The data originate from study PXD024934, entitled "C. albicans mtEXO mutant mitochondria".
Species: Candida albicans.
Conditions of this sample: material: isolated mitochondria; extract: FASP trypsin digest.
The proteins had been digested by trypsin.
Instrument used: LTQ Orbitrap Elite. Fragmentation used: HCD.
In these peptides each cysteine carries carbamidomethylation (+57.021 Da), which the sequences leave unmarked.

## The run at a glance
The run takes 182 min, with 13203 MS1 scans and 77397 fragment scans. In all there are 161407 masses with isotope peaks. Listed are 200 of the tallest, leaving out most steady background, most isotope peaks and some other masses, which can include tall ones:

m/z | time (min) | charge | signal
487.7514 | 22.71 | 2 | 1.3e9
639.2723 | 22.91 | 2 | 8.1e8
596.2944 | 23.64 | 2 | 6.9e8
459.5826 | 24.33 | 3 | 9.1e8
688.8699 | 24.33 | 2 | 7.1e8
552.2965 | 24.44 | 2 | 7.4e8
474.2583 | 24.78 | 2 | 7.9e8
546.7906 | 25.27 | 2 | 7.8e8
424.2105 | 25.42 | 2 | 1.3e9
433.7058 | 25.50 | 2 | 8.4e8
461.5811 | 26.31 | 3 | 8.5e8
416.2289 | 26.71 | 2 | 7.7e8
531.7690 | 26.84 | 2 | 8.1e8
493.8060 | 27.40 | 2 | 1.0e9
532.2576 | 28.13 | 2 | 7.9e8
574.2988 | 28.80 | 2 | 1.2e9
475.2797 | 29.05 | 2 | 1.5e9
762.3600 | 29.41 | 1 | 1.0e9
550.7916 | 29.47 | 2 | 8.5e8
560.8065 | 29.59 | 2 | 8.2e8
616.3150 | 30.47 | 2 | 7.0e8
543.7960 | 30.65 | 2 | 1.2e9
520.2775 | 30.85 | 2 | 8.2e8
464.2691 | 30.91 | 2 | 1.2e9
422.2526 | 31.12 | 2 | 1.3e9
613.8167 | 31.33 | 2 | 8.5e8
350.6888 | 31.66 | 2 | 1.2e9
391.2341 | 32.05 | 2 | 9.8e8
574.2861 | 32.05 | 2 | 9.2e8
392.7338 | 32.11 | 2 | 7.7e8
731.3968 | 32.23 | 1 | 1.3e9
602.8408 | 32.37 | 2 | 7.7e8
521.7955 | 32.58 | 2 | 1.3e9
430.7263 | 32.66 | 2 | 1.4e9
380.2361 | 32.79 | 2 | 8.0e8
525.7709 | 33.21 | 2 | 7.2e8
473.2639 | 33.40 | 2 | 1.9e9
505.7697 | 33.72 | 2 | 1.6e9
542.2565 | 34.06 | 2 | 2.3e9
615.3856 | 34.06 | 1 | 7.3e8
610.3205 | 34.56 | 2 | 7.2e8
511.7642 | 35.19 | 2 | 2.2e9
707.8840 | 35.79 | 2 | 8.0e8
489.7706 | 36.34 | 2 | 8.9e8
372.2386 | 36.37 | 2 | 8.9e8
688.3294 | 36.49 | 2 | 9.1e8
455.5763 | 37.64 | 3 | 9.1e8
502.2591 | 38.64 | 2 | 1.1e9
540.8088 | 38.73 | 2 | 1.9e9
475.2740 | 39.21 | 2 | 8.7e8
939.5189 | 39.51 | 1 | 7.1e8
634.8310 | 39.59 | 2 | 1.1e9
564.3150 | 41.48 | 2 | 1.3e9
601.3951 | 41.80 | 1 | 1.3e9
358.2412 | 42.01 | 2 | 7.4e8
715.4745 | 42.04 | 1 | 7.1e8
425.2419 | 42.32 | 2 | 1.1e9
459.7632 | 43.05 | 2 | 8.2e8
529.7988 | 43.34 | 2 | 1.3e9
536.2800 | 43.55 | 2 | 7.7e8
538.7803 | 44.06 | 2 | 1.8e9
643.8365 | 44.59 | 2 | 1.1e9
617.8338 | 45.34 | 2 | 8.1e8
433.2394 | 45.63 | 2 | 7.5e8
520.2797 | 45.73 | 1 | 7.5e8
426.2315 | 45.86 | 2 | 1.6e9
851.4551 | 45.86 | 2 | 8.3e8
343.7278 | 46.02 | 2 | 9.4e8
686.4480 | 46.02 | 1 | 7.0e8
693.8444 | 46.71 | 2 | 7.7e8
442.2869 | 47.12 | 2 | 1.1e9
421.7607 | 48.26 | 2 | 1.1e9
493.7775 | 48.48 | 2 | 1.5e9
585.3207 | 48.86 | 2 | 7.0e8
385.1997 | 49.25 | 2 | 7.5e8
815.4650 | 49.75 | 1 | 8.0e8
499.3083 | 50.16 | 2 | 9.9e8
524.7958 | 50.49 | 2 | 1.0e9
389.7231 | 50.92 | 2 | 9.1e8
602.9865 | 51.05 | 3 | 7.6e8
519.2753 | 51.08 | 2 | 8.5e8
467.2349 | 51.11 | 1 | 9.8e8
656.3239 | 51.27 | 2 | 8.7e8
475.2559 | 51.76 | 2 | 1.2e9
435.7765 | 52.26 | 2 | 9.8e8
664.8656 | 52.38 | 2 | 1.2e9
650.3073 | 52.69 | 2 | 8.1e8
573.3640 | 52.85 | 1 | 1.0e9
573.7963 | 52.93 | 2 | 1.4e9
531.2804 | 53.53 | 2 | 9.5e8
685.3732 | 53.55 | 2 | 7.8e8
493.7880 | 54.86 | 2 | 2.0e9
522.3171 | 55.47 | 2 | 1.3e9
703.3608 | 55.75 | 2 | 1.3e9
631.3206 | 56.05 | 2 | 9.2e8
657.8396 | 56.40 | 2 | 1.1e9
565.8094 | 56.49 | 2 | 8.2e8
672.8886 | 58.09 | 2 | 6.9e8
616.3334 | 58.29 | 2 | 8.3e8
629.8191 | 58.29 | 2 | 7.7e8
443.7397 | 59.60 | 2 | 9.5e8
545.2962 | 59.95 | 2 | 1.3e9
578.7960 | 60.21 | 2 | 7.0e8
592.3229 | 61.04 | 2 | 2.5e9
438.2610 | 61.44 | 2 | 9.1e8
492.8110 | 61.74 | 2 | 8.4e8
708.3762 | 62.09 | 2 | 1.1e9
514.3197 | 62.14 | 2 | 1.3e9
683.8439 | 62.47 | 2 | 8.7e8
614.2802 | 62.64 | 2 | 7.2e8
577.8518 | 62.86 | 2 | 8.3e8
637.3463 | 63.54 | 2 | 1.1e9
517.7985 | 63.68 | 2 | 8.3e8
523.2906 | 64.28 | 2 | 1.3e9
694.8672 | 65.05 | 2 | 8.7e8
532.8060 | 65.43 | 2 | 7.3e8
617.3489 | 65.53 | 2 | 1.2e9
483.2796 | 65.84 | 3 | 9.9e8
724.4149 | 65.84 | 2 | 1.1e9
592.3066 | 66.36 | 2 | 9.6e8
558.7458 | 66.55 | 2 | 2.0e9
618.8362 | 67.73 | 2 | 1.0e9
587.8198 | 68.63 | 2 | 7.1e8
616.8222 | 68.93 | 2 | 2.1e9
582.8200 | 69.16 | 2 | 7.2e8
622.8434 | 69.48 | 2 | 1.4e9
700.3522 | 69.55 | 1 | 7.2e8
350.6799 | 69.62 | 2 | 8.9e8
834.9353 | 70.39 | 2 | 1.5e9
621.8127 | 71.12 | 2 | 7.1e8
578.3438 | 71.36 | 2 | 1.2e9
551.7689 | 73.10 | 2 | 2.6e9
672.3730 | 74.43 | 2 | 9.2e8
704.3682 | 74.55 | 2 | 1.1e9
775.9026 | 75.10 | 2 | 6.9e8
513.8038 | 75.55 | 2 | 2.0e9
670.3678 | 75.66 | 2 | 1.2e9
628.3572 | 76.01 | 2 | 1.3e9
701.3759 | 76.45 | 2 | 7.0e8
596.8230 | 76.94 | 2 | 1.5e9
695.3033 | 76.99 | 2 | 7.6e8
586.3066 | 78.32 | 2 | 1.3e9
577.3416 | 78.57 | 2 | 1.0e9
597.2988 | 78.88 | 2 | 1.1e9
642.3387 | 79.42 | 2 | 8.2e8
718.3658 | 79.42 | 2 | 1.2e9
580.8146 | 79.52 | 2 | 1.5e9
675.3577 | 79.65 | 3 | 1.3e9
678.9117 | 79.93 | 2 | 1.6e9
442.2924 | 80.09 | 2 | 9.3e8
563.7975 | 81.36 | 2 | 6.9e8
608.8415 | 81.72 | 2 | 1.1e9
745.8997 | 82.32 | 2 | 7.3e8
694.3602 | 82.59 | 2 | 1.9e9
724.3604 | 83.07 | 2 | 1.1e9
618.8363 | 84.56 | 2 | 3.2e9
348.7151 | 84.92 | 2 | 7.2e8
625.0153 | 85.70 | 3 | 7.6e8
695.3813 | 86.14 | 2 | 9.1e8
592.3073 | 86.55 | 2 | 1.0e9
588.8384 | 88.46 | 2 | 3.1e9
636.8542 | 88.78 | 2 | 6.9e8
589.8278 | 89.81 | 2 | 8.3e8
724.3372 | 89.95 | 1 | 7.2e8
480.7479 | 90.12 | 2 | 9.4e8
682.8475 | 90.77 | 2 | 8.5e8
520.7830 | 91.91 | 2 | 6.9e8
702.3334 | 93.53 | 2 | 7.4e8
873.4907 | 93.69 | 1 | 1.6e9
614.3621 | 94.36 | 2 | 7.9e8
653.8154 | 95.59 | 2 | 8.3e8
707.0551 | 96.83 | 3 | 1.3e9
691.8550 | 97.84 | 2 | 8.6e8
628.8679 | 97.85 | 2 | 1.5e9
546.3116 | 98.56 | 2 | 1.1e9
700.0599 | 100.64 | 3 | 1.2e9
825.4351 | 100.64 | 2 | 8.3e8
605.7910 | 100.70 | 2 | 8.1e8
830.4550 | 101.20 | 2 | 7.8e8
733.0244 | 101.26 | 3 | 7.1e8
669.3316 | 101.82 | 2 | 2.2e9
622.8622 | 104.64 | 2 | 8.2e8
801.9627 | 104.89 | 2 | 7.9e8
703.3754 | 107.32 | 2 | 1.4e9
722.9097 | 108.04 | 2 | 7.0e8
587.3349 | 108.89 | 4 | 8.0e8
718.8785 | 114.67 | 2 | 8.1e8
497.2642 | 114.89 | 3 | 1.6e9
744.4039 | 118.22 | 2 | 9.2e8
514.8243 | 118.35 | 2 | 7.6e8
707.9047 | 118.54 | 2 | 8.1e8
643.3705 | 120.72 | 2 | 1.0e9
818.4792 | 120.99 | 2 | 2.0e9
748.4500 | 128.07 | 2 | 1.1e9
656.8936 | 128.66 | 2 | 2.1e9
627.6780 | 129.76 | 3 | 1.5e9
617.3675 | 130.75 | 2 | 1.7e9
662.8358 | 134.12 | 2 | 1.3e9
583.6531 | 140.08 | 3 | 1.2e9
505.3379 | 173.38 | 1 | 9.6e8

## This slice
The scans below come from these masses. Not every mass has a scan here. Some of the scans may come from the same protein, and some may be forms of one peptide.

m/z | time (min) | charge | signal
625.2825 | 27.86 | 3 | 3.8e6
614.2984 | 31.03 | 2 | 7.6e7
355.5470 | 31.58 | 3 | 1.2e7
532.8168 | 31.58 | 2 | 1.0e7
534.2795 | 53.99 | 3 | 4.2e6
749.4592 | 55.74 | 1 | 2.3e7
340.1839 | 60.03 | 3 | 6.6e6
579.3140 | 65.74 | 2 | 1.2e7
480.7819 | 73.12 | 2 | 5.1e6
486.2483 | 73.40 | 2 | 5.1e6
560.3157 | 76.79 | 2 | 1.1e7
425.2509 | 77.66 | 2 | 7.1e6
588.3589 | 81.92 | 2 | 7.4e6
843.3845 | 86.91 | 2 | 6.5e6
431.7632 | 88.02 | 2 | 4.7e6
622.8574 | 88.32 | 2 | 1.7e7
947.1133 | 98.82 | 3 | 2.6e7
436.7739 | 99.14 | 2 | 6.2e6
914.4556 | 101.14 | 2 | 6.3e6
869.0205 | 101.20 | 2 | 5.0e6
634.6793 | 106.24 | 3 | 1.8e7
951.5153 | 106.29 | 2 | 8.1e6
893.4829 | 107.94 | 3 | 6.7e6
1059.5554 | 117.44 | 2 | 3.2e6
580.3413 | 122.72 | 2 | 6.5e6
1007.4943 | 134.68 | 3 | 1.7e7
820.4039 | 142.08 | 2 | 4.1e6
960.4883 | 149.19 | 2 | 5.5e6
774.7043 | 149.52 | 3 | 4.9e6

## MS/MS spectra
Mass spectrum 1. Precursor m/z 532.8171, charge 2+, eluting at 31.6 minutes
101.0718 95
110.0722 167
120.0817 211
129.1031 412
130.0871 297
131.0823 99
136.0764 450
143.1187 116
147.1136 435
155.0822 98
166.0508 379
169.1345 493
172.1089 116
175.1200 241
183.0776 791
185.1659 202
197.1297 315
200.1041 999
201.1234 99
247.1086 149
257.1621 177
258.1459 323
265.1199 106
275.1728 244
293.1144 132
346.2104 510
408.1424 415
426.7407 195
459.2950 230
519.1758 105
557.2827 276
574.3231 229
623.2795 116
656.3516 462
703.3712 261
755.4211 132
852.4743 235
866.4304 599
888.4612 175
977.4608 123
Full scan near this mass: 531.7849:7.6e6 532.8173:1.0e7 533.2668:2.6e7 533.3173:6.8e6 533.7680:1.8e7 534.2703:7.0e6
Call: LVPVVTSGHR - 0.99
Source protein: 3-isopropylmalate dehydratase (LEU1, A0A1D8PRP8)
Peak assignments: y1 = 175.1200 | y5 = 557.2827 | y6 = 656.3516 | y7 = 755.4211 | y8 = 852.4743 | y8++ = 426.7407 | a2 = 185.1659 | immonium H = 110.0722
Another precursor seems to contribute: AQYEDIAQK/2 at m/z 533.27, with y1 = 147.1136 | b2 = 200.1041 | y2 = 275.1728 | y3 = 346.2104 | y4 = 459.2950 | y5 = 574.3231 | y6 = 703.3712 | y7 = 866.4304

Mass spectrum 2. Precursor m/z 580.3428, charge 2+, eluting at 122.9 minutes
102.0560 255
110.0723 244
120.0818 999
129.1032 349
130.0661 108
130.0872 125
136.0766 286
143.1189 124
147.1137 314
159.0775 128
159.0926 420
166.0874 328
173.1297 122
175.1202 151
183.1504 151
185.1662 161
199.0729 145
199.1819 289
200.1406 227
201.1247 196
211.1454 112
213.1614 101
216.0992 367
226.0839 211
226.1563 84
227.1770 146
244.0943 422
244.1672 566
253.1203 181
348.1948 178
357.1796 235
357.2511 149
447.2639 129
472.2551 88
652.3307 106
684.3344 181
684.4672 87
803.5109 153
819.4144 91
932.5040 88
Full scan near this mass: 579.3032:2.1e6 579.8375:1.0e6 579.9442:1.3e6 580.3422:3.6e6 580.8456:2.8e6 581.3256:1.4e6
Call: NELSLFVLPK - 0.99
Source protein: Transmembrane protein 135 N-terminal domain-containing protein (CAALFM_C205820WA, A0A1D8PHH8)
Peak assignments: y1 = 147.1137 | y2 = 244.1672 | y3 = 357.2511 | y7 = 803.5109 | b2 = 244.0943 | b3 = 357.1796 | y1-H2O = 129.1032 | y1-NH3 = 130.0872 | y2-H2O = 226.1563 | b2-H2O = 226.0839 | a2 = 216.0992 | internal-LS-CO = 173.1297 | internal-LP-CO = 183.1504 | internal-VL-CO = 185.1662 | internal-LS = 201.1247 | internal-LP = 211.1454 | internal-VL = 213.1614 | internal-SLF = 348.1948 | internal-SLFV = 447.2639 | immonium E = 102.0560 | immonium F = 120.0818

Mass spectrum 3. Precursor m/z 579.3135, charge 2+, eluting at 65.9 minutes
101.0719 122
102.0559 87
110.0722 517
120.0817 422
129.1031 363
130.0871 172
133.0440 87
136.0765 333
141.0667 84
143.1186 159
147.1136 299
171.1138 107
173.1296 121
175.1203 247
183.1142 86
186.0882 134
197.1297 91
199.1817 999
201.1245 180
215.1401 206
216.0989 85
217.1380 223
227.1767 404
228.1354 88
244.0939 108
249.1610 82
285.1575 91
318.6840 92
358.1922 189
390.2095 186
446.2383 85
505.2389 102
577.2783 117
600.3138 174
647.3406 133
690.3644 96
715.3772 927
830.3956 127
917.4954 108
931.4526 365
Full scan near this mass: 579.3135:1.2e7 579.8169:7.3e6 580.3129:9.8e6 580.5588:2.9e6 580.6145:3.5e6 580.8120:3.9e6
Call: ILTDPLDSQR - 0.99
Source protein: Transmembrane protein 135 N-terminal domain-containing protein (CAALFM_C205820WA, A0A1D8PHH8)
Peak assignments: y1 = 175.1203 | y3 = 390.2095 | y4 = 505.2389 | y6 = 715.3772 | y6++ = 358.1922 | y8 = 931.4526 | b2 = 227.1767 | y5-H2O = 600.3138 | a2 = 199.1817 | internal-LT-H2O = 197.1297 | internal-LT = 215.1401 | internal-SQ = 216.0989 | immonium Q = 101.0719

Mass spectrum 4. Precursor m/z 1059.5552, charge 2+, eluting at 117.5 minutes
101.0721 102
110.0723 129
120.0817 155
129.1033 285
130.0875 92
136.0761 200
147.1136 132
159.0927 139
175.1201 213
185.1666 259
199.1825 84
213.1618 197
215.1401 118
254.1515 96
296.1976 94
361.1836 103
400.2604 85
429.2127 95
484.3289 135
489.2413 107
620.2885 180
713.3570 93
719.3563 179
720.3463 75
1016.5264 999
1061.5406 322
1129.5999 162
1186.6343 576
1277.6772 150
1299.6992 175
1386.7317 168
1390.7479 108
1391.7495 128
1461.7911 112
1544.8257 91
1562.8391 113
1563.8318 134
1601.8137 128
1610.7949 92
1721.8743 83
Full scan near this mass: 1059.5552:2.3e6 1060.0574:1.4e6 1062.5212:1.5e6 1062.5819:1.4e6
Call: unidentified

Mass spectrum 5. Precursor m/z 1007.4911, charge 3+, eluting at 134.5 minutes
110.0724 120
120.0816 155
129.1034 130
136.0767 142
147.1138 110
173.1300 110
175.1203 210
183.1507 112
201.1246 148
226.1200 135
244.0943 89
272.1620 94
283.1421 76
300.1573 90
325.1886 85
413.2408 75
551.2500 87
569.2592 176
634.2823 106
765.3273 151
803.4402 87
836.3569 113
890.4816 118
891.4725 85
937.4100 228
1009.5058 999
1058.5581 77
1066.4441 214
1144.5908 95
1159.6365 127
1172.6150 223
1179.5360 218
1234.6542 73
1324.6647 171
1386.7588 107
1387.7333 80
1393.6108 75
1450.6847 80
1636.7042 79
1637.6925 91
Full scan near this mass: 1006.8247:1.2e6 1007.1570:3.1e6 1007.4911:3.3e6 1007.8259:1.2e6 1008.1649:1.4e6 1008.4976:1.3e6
Call: NPDLIHLSPANPLNEDVLETAMSNEER picked at isotope +2 - 0.60 or NPDLIHLSPANPLN[Deamidated]EDVLETAMSNEER picked at isotope +1 - 0.40
Source protein: Cationic amino acid transporter (CAALFM_C305900WA, A0A1D8PKJ0)
Peak assignments (first sequence): y1 = 175.1203 | y5 = 634.2823 | y6 = 765.3273 | y7 = 836.3569 | y8 = 937.4100 | y9 = 1066.4441 | y10 = 1179.5360 | y12 = 1393.6108 | y14 = 1636.7042 | b7 = 803.4402 | b8 = 890.4816 | b10 = 1058.5581 | b11 = 1172.6150 | internal-PAN = 283.1421 | internal-NPL = 325.1886 | internal-PLNED = 569.2592 | immonium H = 110.0724

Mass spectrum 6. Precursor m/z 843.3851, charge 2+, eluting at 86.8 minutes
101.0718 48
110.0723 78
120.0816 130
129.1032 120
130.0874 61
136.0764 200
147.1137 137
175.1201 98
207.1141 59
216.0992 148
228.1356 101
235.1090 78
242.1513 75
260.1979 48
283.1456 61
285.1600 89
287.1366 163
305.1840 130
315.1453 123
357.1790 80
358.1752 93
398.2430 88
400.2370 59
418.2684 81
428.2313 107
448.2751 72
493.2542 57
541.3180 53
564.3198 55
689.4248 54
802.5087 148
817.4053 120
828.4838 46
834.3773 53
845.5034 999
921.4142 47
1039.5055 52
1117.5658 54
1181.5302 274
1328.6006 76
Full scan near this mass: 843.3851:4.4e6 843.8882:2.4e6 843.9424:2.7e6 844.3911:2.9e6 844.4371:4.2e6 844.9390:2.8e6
Call: SQAAFPYSPEDNFGR - 0.99
Source protein: Fmp45p (FMP45, A0A1D8PR25)
Peak assignments: y1 = 175.1201 | y4 = 493.2542 | y7 = 834.3773 | y8 = 921.4142 | y10 = 1181.5302 | y11 = 1328.6006 | b2 = 216.0992 | b3 = 287.1366 | b4 = 358.1752 | immonium Q = 101.0718 | immonium F = 120.0816 | immonium Y = 136.0764

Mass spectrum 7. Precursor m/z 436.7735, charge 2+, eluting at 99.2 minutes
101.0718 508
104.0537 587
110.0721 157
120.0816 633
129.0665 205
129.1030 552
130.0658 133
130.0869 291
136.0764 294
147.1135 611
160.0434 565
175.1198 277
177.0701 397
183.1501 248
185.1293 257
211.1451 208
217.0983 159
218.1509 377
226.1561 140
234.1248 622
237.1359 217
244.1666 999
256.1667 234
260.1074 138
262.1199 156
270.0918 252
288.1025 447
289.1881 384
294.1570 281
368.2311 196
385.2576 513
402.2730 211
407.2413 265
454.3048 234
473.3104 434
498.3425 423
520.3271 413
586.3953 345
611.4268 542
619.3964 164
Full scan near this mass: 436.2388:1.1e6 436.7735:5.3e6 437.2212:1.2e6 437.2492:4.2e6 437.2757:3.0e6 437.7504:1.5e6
Call: NFLLPIR - 0.99
Source protein: 3-isopropylmalate dehydratase (LEU1, A0A1D8PRP8)
Peak assignments: y1 = 175.1198 | y3 = 385.2576 | y4 = 498.3425 | y5 = 611.4268 | b2 = 262.1199 | y3-NH3 = 368.2311 | a2 = 234.1248 | immonium F = 120.0816

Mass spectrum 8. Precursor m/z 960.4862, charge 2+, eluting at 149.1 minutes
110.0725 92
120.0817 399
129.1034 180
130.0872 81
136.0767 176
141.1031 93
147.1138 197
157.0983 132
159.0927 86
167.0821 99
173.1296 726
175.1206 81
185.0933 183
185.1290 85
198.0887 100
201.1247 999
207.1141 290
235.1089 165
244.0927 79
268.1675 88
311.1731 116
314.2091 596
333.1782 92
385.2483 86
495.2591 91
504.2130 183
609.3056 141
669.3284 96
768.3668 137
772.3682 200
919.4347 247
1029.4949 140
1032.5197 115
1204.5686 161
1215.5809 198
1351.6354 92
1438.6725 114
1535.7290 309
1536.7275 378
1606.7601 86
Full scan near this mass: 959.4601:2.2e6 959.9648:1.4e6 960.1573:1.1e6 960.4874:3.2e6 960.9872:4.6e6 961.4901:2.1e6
Call: SIIAPSFGDIFYNNSFK - 0.99
Source protein: 3-isopropylmalate dehydratase (LEU1, A0A1D8PRP8)
Peak assignments: y1 = 147.1138 | y4 = 495.2591 | y5 = 609.3056 | y6 = 772.3682 | y7 = 919.4347 | y8 = 1032.5197 | y10 = 1204.5686 | y11 = 1351.6354 | y12 = 1438.6725 | y13 = 1535.7290 | y13++ = 768.3668 | y14 = 1606.7601 | b2 = 201.1247 | b3 = 314.2091 | b4 = 385.2483 | y1-H2O = 129.1034 | y1-NH3 = 130.0872 | a2 = 173.1296 | internal-PS-CO = 157.0983 | internal-PS-H2O = 167.0821 | internal-PS = 185.0933 | internal-IA = 185.1290 | internal-SF-CO = 207.1141 | internal-SF = 235.1089 | internal-PSFGD = 504.2130 | immonium F = 120.0817 | immonium Y = 136.0767 | y13 isotope = 1536.7275

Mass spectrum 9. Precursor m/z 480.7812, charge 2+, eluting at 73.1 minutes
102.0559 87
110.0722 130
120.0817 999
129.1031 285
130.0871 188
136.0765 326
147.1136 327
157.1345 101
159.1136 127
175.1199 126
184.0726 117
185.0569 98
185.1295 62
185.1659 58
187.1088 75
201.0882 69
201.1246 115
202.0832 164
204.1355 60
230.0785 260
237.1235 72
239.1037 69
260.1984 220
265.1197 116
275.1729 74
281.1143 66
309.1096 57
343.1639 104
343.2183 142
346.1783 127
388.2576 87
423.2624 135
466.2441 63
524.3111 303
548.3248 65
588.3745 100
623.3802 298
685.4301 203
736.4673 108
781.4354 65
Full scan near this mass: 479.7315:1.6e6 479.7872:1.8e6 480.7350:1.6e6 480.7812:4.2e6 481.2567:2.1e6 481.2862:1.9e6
Call: AGFPTVLGAK - 0.99
Source protein: Fmp45p (FMP45, A0A1D8PR25)
Peak assignments: y1 = 147.1136 | y3 = 275.1729 | y4 = 388.2576 | y6 = 588.3745 | y7 = 685.4301 | y7++ = 343.2183 | y1-H2O = 129.1031 | y1-NH3 = 130.0871 | y2-NH3 = 201.1246 | internal-FPT = 346.1783 | immonium F = 120.0817

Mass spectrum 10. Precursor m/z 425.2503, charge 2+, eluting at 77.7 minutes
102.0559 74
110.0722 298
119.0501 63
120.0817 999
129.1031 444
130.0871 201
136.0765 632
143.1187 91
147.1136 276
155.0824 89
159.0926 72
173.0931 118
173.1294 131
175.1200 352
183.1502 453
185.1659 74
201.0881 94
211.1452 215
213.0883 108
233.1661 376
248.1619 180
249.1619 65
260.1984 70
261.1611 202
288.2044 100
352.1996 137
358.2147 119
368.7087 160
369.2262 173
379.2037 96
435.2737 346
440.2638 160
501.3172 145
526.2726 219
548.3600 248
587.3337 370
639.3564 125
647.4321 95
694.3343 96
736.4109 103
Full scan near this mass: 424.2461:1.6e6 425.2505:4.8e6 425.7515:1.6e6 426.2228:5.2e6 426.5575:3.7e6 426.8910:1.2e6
Call: LPIFMTK - 0.99
Source protein: Transmembrane protein 135 N-terminal domain-containing protein (CAALFM_C205820WA, A0A1D8PHH8)
Peak assignments: y1 = 147.1136 | y2 = 248.1619 | y3 = 379.2037 | y4 = 526.2726 | y5 = 639.3564 | y6 = 736.4109 | y6++ = 368.7087 | b2 = 211.1452 | y1-H2O = 129.1031 | y1-NH3 = 130.0871 | a2 = 183.1502 | internal-PIF = 358.2147 | immonium F = 120.0817

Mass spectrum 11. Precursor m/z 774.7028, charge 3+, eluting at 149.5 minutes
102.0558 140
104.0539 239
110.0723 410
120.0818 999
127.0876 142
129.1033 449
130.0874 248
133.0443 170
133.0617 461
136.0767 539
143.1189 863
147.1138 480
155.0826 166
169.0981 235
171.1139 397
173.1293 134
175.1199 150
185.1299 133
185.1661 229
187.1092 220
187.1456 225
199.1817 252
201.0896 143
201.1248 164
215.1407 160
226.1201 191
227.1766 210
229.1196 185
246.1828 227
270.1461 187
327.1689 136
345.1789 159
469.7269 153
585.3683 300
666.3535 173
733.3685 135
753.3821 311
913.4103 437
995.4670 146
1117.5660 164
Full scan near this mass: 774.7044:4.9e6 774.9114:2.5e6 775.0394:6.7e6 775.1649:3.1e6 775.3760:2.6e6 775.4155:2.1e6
Call: GLGPAEQHLFDMLCSSGFEVK - 0.90
Source protein: Growth regulation protein (CAALFM_C700810WA, A0A1D8PQP1)
Peak assignments: y1 = 147.1138 | y2 = 246.1828 | y6 = 666.3535 | y7 = 753.3821 | y8 = 913.4103 | b2 = 171.1139 | y1-H2O = 129.1033 | y1-NH3 = 130.0874 | a2 = 143.1189 | internal-GP-CO = 127.0876 | internal-GP = 155.0826 | internal-PA = 169.0981 | internal-AE = 201.0896 | internal-EV-CO = 201.1248 | internal-GPA = 226.1201 | internal-EV = 229.1196 | immonium E = 102.0558 | immonium M = 104.0539 | immonium H = 110.0723 | immonium F = 120.0818 | immonium C(cam) = 133.0443

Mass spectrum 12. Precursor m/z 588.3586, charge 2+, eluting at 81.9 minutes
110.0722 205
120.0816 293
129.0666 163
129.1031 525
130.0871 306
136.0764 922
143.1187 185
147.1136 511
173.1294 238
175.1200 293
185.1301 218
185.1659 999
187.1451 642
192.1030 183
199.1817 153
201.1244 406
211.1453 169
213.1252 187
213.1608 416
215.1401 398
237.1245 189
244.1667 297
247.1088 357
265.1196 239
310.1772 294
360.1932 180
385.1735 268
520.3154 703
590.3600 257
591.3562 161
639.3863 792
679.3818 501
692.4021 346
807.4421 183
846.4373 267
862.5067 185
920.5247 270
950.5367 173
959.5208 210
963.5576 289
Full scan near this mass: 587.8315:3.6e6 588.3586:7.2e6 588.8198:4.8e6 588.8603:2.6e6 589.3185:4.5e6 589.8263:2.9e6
Call: VLTGITAPLYK - 0.99
Source protein: 3-isopropylmalate dehydratase (LEU1, A0A1D8PRP8)
Peak assignments: y1 = 147.1136 | y2 = 310.1772 | y4 = 520.3154 | y5 = 591.3562 | y6 = 692.4021 | y8 = 862.5067 | y9 = 963.5576 | b2 = 213.1608 | y1-H2O = 129.1031 | y1-NH3 = 130.0871 | a2 = 185.1659 | immonium Y = 136.0764

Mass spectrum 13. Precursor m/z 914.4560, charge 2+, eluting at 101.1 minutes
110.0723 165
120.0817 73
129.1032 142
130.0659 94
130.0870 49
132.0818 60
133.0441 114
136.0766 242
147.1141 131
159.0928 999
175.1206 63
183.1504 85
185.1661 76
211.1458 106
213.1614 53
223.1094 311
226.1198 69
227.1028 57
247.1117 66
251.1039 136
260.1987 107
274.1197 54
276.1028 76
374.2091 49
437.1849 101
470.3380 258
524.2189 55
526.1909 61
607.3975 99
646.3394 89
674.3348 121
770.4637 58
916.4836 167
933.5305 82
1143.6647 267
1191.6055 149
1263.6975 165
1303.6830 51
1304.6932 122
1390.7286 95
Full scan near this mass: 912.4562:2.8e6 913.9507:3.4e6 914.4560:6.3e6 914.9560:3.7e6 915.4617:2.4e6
Call: SYWSCPIYYHPIIK picked at isotope +1 - 0.99
Source protein: Arginine N-methyltransferase 2 (RMT2, A0A1D8PMZ3)
Peak assignments: y1 = 147.1141 | y2 = 260.1987 | y4 = 470.3380 | y5 = 607.3975 | y6 = 770.4637 | y7 = 933.5305 | y9 = 1143.6647 | y11 = 1390.7286 | b2 = 251.1039 | b3 = 437.1849 | b4 = 524.2189 | y1-H2O = 129.1032 | y1-NH3 = 130.0870 | a2 = 223.1094 | internal-PI-CO = 183.1504 | internal-PI = 211.1458 | internal-WS = 274.1197 | internal-PIY = 374.2091 | internal-PIYYH = 674.3348 | immonium H = 110.0723 | immonium C(cam) = 133.0441 | immonium Y = 136.0766 | immonium W = 159.0928

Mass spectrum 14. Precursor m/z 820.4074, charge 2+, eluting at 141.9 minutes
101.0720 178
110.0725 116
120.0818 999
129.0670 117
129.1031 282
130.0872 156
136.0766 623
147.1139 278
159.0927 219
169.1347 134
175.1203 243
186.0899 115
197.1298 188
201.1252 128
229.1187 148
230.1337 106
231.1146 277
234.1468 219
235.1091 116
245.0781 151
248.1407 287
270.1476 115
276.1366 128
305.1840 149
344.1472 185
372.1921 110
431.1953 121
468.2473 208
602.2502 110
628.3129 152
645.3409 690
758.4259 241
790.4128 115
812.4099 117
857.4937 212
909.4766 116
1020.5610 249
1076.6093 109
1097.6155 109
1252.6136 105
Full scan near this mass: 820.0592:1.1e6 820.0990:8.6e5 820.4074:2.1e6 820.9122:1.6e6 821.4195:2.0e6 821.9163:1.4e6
Call: EDLDFYVIPPFER - 0.99
Source protein: Growth regulation protein (CAALFM_C700810WA, A0A1D8PQP1)
Peak assignments: y1 = 175.1203 | y5 = 645.3409 | y6 = 758.4259 | y7 = 857.4937 | y8 = 1020.5610 | b2 = 245.0781 | y5-NH3 = 628.3129 | b5-H2O = 602.2502 | internal-DL-CO = 201.1252 | internal-DL = 229.1187 | internal-DLD = 344.1472 | immonium F = 120.0818 | immonium Y = 136.0766
Another precursor seems to contribute: QFIDDLEQALYASK/2 at m/z 820.92, with y1 = 147.1139 | y2 = 234.1468 | b2 = 276.1366 | y3 = 305.1840 | y4 = 468.2473 | y8 = 909.4766 | y11 = 1252.6136

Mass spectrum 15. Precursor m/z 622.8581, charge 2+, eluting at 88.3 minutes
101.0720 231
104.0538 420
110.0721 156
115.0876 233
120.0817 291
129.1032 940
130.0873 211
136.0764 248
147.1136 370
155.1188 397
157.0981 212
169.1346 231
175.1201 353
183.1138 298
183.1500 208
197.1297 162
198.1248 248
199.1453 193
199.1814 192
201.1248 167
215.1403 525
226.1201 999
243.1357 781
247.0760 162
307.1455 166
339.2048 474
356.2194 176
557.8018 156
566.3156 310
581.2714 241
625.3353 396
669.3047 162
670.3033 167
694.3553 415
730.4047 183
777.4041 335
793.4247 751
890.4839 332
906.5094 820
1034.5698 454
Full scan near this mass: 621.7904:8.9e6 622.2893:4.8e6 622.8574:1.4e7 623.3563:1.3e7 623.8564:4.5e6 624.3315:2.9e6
Call: IPQIVLNYER - 0.99
Source protein: Cationic amino acid transporter (CAALFM_C305900WA, A0A1D8PKJ0)
Peak assignments: y1 = 175.1201 | y4 = 581.2714 | y5 = 694.3553 | y6 = 793.4247 | y7 = 906.5094 | y8 = 1034.5698 | y9++ = 566.3156 | b3 = 339.2048 | y9-NH3++ = 557.8018 | a2 = 183.1500 | immonium Q = 101.0720 | immonium Y = 136.0764

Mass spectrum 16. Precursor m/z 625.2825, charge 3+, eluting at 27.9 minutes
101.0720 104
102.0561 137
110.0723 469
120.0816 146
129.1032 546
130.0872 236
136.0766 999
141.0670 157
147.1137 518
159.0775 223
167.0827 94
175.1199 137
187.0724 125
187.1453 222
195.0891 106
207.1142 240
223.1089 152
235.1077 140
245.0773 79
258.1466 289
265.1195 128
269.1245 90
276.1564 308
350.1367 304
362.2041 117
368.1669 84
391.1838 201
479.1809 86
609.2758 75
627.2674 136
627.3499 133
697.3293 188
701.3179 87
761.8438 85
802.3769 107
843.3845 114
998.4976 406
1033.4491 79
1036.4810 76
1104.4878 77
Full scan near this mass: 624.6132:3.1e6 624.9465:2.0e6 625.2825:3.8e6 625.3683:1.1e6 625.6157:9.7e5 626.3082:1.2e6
Call: GEYESGNHPVTGPGEGER picked at isotope +2 - 0.90
Source protein: Fmp45p (FMP45, A0A1D8PR25)
Peak assignments: y1 = 175.1199 | y7 = 701.3179 | y8 = 802.3769 | y10 = 998.4976 | y14++ = 697.3293 | y15++ = 761.8438 | y16++ = 843.3845 | b2 = 187.0724 | b3 = 350.1367 | b4 = 479.1809 | y5-H2O++ = 265.1195 | a2 = 159.0775 | internal-VTG = 258.1466 | immonium E = 102.0561 | immonium H = 110.0723 | immonium Y = 136.0766

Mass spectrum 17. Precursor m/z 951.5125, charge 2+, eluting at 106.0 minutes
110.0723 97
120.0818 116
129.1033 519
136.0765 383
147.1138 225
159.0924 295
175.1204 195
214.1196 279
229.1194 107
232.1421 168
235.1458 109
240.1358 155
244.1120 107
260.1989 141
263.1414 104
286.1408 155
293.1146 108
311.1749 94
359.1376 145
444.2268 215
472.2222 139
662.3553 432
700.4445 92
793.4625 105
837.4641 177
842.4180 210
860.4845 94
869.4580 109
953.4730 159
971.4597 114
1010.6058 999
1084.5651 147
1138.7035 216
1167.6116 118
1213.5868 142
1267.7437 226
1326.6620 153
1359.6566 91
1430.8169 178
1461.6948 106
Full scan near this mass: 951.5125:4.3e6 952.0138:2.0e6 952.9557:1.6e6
Call: IDGWYEKPNVIILEGR - 0.99
Source protein: Arginine N-methyltransferase 2 (RMT2, A0A1D8PMZ3)
Peak assignments: y1 = 175.1204 | y2 = 232.1421 | y6 = 700.4445 | y9 = 1010.6058 | y10 = 1138.7035 | y11 = 1267.7437 | y12 = 1430.8169 | y14++ = 837.4641 | b2 = 229.1194 | b3 = 286.1408 | b4 = 472.2222 | b8-H2O = 971.4597 | a4 = 444.2268 | internal-NV = 214.1196 | internal-GW = 244.1120 | internal-YE = 293.1146 | internal-PNV = 311.1749 | internal-DGW = 359.1376 | immonium Y = 136.0765 | immonium W = 159.0924

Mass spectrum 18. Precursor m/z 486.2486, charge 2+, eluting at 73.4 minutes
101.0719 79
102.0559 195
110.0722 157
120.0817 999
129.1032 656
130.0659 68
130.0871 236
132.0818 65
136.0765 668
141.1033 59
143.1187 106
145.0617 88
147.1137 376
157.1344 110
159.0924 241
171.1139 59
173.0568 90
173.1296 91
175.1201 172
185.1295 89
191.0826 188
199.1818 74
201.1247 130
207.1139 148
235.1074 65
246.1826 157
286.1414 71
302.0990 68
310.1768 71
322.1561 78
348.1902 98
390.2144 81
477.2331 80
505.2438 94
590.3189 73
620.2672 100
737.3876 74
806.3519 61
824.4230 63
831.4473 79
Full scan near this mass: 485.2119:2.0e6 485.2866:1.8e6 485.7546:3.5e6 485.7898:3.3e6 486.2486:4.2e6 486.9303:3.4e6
Call: FSFLEGGSK - 0.99
Source protein: 3-isopropylmalate dehydratase (LEU1, A0A1D8PRP8)
Peak assignments: y1 = 147.1137 | y4 = 348.1902 | y5 = 477.2331 | y6 = 590.3189 | y7 = 737.3876 | y8 = 824.4230 | b2 = 235.1074 | y1-H2O = 129.1032 | y1-NH3 = 130.0871 | a2 = 207.1139 | immonium E = 102.0559 | immonium F = 120.0817

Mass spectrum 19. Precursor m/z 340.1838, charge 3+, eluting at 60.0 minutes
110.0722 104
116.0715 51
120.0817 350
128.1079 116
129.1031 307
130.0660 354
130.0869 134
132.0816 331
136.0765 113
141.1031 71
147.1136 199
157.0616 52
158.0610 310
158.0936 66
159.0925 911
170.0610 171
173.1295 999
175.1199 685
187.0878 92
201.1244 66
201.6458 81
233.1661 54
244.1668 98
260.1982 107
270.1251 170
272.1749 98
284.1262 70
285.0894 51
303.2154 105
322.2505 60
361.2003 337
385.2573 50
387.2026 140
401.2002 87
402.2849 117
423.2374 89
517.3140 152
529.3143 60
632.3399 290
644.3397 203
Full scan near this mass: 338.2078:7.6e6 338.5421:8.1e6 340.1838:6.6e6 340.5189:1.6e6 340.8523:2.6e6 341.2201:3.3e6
Call: SIWDDVKR - 0.99
Source protein: Arginine N-methyltransferase 2 (RMT2, A0A1D8PMZ3)
Peak assignments: y1 = 175.1199 | y2 = 303.2154 | y3 = 402.2849 | y3++ = 201.6458 | y4 = 517.3140 | y5 = 632.3399 | b2 = 201.1244 | b3 = 387.2026 | y1-NH3 = 158.0936 | y3-NH3 = 385.2573 | y6-NH3++ = 401.2002 | a2 = 173.1295 | immonium W = 159.0925

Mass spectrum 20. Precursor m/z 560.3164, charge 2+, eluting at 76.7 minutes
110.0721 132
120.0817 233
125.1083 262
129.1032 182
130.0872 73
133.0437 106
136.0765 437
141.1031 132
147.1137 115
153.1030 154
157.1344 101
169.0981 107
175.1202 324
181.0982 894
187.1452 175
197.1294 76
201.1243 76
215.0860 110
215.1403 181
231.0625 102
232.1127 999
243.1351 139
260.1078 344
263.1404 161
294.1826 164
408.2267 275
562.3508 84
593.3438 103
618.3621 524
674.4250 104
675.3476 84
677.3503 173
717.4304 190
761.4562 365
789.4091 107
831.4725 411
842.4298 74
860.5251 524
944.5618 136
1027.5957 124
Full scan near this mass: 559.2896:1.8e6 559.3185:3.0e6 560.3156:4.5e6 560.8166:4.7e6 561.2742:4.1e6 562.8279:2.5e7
Call: CVVSSLSLVR - 0.90
Source protein: Growth regulation protein (CAALFM_C700810WA, A0A1D8PQP1)
Peak assignments: y1 = 175.1202 | y6 = 674.4250 | y7 = 761.4562 | y8 = 860.5251 | b2 = 260.1078 | a1 = 133.0437 | a2 = 232.1127

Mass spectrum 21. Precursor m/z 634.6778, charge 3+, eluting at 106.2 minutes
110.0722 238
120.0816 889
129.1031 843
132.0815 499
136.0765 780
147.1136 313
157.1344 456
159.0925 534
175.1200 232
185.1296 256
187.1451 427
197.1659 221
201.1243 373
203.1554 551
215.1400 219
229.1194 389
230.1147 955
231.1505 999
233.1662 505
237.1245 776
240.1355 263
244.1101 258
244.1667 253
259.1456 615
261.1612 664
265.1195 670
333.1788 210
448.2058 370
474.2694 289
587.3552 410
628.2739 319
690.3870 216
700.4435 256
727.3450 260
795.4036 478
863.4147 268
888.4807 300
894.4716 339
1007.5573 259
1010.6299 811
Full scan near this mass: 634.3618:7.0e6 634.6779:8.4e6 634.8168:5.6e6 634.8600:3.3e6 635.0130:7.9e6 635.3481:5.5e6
Same neutral mass as scan 17, at another charge and at about the same time. The peaks in common include scan 17's b2, y1 and y6.
Call: IDGWYEKPNVIILEGR - 0.90
Source protein: Arginine N-methyltransferase 2 (RMT2, A0A1D8PMZ3)
Peak assignments: y1 = 175.1200 | y4 = 474.2694 | y5 = 587.3552 | y6 = 700.4435 | b2 = 229.1194 | a2 = 201.1243 | immonium Y = 136.0765 | immonium W = 159.0925

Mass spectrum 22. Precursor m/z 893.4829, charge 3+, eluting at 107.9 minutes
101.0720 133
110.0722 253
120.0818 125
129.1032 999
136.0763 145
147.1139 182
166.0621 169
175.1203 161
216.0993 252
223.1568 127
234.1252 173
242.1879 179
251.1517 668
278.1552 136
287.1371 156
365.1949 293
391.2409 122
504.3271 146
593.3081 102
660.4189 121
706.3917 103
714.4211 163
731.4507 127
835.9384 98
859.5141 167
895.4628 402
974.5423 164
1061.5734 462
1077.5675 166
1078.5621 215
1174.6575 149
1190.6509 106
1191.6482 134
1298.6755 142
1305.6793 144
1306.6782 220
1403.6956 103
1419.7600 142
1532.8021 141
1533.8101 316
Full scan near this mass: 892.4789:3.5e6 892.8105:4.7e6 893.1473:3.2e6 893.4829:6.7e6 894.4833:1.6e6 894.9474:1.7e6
Call: no peptide assigned

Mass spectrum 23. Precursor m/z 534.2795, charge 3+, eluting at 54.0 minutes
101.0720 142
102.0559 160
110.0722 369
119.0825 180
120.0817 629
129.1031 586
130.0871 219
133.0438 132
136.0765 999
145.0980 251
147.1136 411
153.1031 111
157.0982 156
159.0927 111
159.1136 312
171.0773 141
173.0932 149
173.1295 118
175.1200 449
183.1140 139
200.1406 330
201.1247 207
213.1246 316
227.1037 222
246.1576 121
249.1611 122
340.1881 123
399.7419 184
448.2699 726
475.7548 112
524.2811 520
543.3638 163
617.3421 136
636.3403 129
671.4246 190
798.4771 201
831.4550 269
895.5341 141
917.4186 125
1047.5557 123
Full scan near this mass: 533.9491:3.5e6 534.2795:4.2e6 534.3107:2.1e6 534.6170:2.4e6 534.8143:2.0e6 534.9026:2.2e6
Call: no peptide assigned

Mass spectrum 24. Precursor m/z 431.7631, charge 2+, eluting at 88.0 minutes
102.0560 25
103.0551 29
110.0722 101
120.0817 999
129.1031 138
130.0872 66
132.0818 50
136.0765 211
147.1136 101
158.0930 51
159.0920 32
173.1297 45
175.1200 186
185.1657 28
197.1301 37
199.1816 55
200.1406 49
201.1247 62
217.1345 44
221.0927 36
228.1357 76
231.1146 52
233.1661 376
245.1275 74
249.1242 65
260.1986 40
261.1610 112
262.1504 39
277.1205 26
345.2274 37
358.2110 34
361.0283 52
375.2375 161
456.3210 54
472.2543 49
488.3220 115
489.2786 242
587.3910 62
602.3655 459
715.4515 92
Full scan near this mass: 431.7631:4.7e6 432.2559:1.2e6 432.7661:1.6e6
Call: FLINLSR - 0.95
Source protein: Transmembrane protein 135 N-terminal domain-containing protein (CAALFM_C205820WA, A0A1D8PHH8)
Peak assignments: y1 = 175.1200 | y2 = 262.1504 | y3 = 375.2375 | y4 = 489.2786 | y5 = 602.3655 | y6 = 715.4515 | b2 = 261.1610 | y1-NH3 = 158.0930 | y2-NH3 = 245.1275 | y3-NH3 = 358.2110 | y4-NH3 = 472.2543 | a2 = 233.1661 | internal-LS-CO = 173.1297 | internal-IN-CO = 200.1406 | internal-LS = 201.1247 | internal-IN = 228.1357 | immonium F = 120.0817

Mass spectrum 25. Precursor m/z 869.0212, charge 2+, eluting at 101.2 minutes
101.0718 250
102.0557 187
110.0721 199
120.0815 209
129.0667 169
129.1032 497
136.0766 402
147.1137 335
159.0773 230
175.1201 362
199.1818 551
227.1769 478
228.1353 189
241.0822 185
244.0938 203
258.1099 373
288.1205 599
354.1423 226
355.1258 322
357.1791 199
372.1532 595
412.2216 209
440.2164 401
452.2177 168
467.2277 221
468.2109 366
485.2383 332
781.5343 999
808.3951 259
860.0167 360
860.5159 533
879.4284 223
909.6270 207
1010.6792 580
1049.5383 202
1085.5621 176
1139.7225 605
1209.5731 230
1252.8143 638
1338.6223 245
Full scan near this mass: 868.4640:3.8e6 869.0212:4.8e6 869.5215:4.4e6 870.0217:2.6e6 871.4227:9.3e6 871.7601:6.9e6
Call: QENILETKPAIIVLR - 0.99
Source protein: Growth regulation protein (CAALFM_C700810WA, A0A1D8PQP1)
Peak assignments: y1 = 175.1201 | y7 = 781.5343 | y8 = 909.6270 | y9 = 1010.6792 | y10 = 1139.7225 | y11 = 1252.8143 | b2 = 258.1099 | b3 = 372.1532 | b4 = 485.2383 | b2-NH3 = 241.0822 | b3-H2O = 354.1423 | b3-NH3 = 355.1258 | b4-H2O = 467.2277 | b4-NH3 = 468.2109 | a1 = 101.0718 | parent-H2O++ = 860.0167 | parent-NH3++ = 860.5159 | internal-IL-CO = 199.1818 | internal-IL = 227.1769 | internal-NI = 228.1353 | internal-EN = 244.0938 | internal-ENI = 357.1791 | immonium E = 102.0557

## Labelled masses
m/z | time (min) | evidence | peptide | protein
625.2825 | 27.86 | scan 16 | GEYESGNHPVTGPGEGER picked at isotope +2 | FMP45
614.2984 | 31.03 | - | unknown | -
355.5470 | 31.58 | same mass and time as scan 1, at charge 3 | LVPVVTSGHR | LEU1
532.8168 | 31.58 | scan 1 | LVPVVTSGHR | LEU1
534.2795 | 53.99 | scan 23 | unknown | -
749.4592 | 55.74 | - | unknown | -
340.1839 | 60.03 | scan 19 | SIWDDVKR | RMT2
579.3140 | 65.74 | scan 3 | ILTDPLDSQR | Transmembrane protein 135 N-terminal domain-containing protein (A0A1D8PHH8)
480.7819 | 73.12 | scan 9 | AGFPTVLGAK | FMP45
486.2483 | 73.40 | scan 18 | FSFLEGGSK | LEU1
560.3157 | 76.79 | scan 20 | CVVSSLSLVR | Growth regulation protein (A0A1D8PQP1)
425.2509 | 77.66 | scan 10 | LPIFMTK | Transmembrane protein 135 N-terminal domain-containing protein (A0A1D8PHH8)
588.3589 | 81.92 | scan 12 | VLTGITAPLYK | LEU1
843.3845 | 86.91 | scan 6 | SQAAFPYSPEDNFGR | FMP45
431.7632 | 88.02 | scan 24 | FLINLSR | Transmembrane protein 135 N-terminal domain-containing protein (A0A1D8PHH8)
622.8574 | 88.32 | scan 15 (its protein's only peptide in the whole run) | IPQIVLNYER | Cationic amino acid transporter (A0A1D8PKJ0) (rests on one peptide)
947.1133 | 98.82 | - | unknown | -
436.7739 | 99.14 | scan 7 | NFLLPIR | LEU1
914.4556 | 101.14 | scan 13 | SYWSCPIYYHPIIK picked at isotope +1 | RMT2
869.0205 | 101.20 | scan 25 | QENILETKPAIIVLR | Growth regulation protein (A0A1D8PQP1)
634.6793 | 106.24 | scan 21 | IDGWYEKPNVIILEGR | RMT2
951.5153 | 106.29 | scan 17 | IDGWYEKPNVIILEGR | RMT2
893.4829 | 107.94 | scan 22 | unknown | -
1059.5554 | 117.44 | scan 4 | unknown | -
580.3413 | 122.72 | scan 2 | NELSLFVLPK | Transmembrane protein 135 N-terminal domain-containing protein (A0A1D8PHH8)
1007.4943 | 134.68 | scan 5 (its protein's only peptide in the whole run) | NPDLIHLSPANPLNEDVLETAMSNEER picked at isotope +2 (uncertain) | Cationic amino acid transporter (A0A1D8PKJ0) (rests on one peptide)
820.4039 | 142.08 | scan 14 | EDLDFYVIPPFER | Growth regulation protein (A0A1D8PQP1)
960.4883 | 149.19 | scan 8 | SIIAPSFGDIFYNNSFK | LEU1
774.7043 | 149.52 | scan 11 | GLGPAEQHLFDMLCSSGFEVK | Growth regulation protein (A0A1D8PQP1)

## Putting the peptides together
- Scans 1, 7, 8, 12 and 18: 5 peptides of 3-isopropylmalate dehydratase (LEU1, A0A1D8PRP8). These scans cover residues 550-560, 645-668, 678-687 and 748-756 of its 776 residues.
- Scans 2, 3, 10 and 24: 4 peptides of Transmembrane protein 135 N-terminal domain-containing protein (CAALFM_C205820WA, A0A1D8PHH8). These scans cover residues 41-47, 102-118 and 418-427 of its 481 residues.
- Scans 5 and 15: 2 peptides of Cationic amino acid transporter (CAALFM_C305900WA, A0A1D8PKJ0). These scans cover residues 102-128 and 227-236 of its 331 residues.
- Scans 6, 9 and 16: 3 peptides of Fmp45p (FMP45, A0A1D8PR25). These scans cover residues 75-89, 174-183 and 248-265 of its 285 residues.
- Scans 11, 14, 20 and 25: 4 peptides of Growth regulation protein (CAALFM_C700810WA, A0A1D8PQP1). These scans cover residues 160-187, 240-260 and 273-282 of its 426 residues.
- Scans 13, 17, 19 and 21: 3 peptides of Arginine N-methyltransferase 2 (RMT2, A0A1D8PMZ3). These scans cover residues 305-320 and 426-447 of its 451 residues.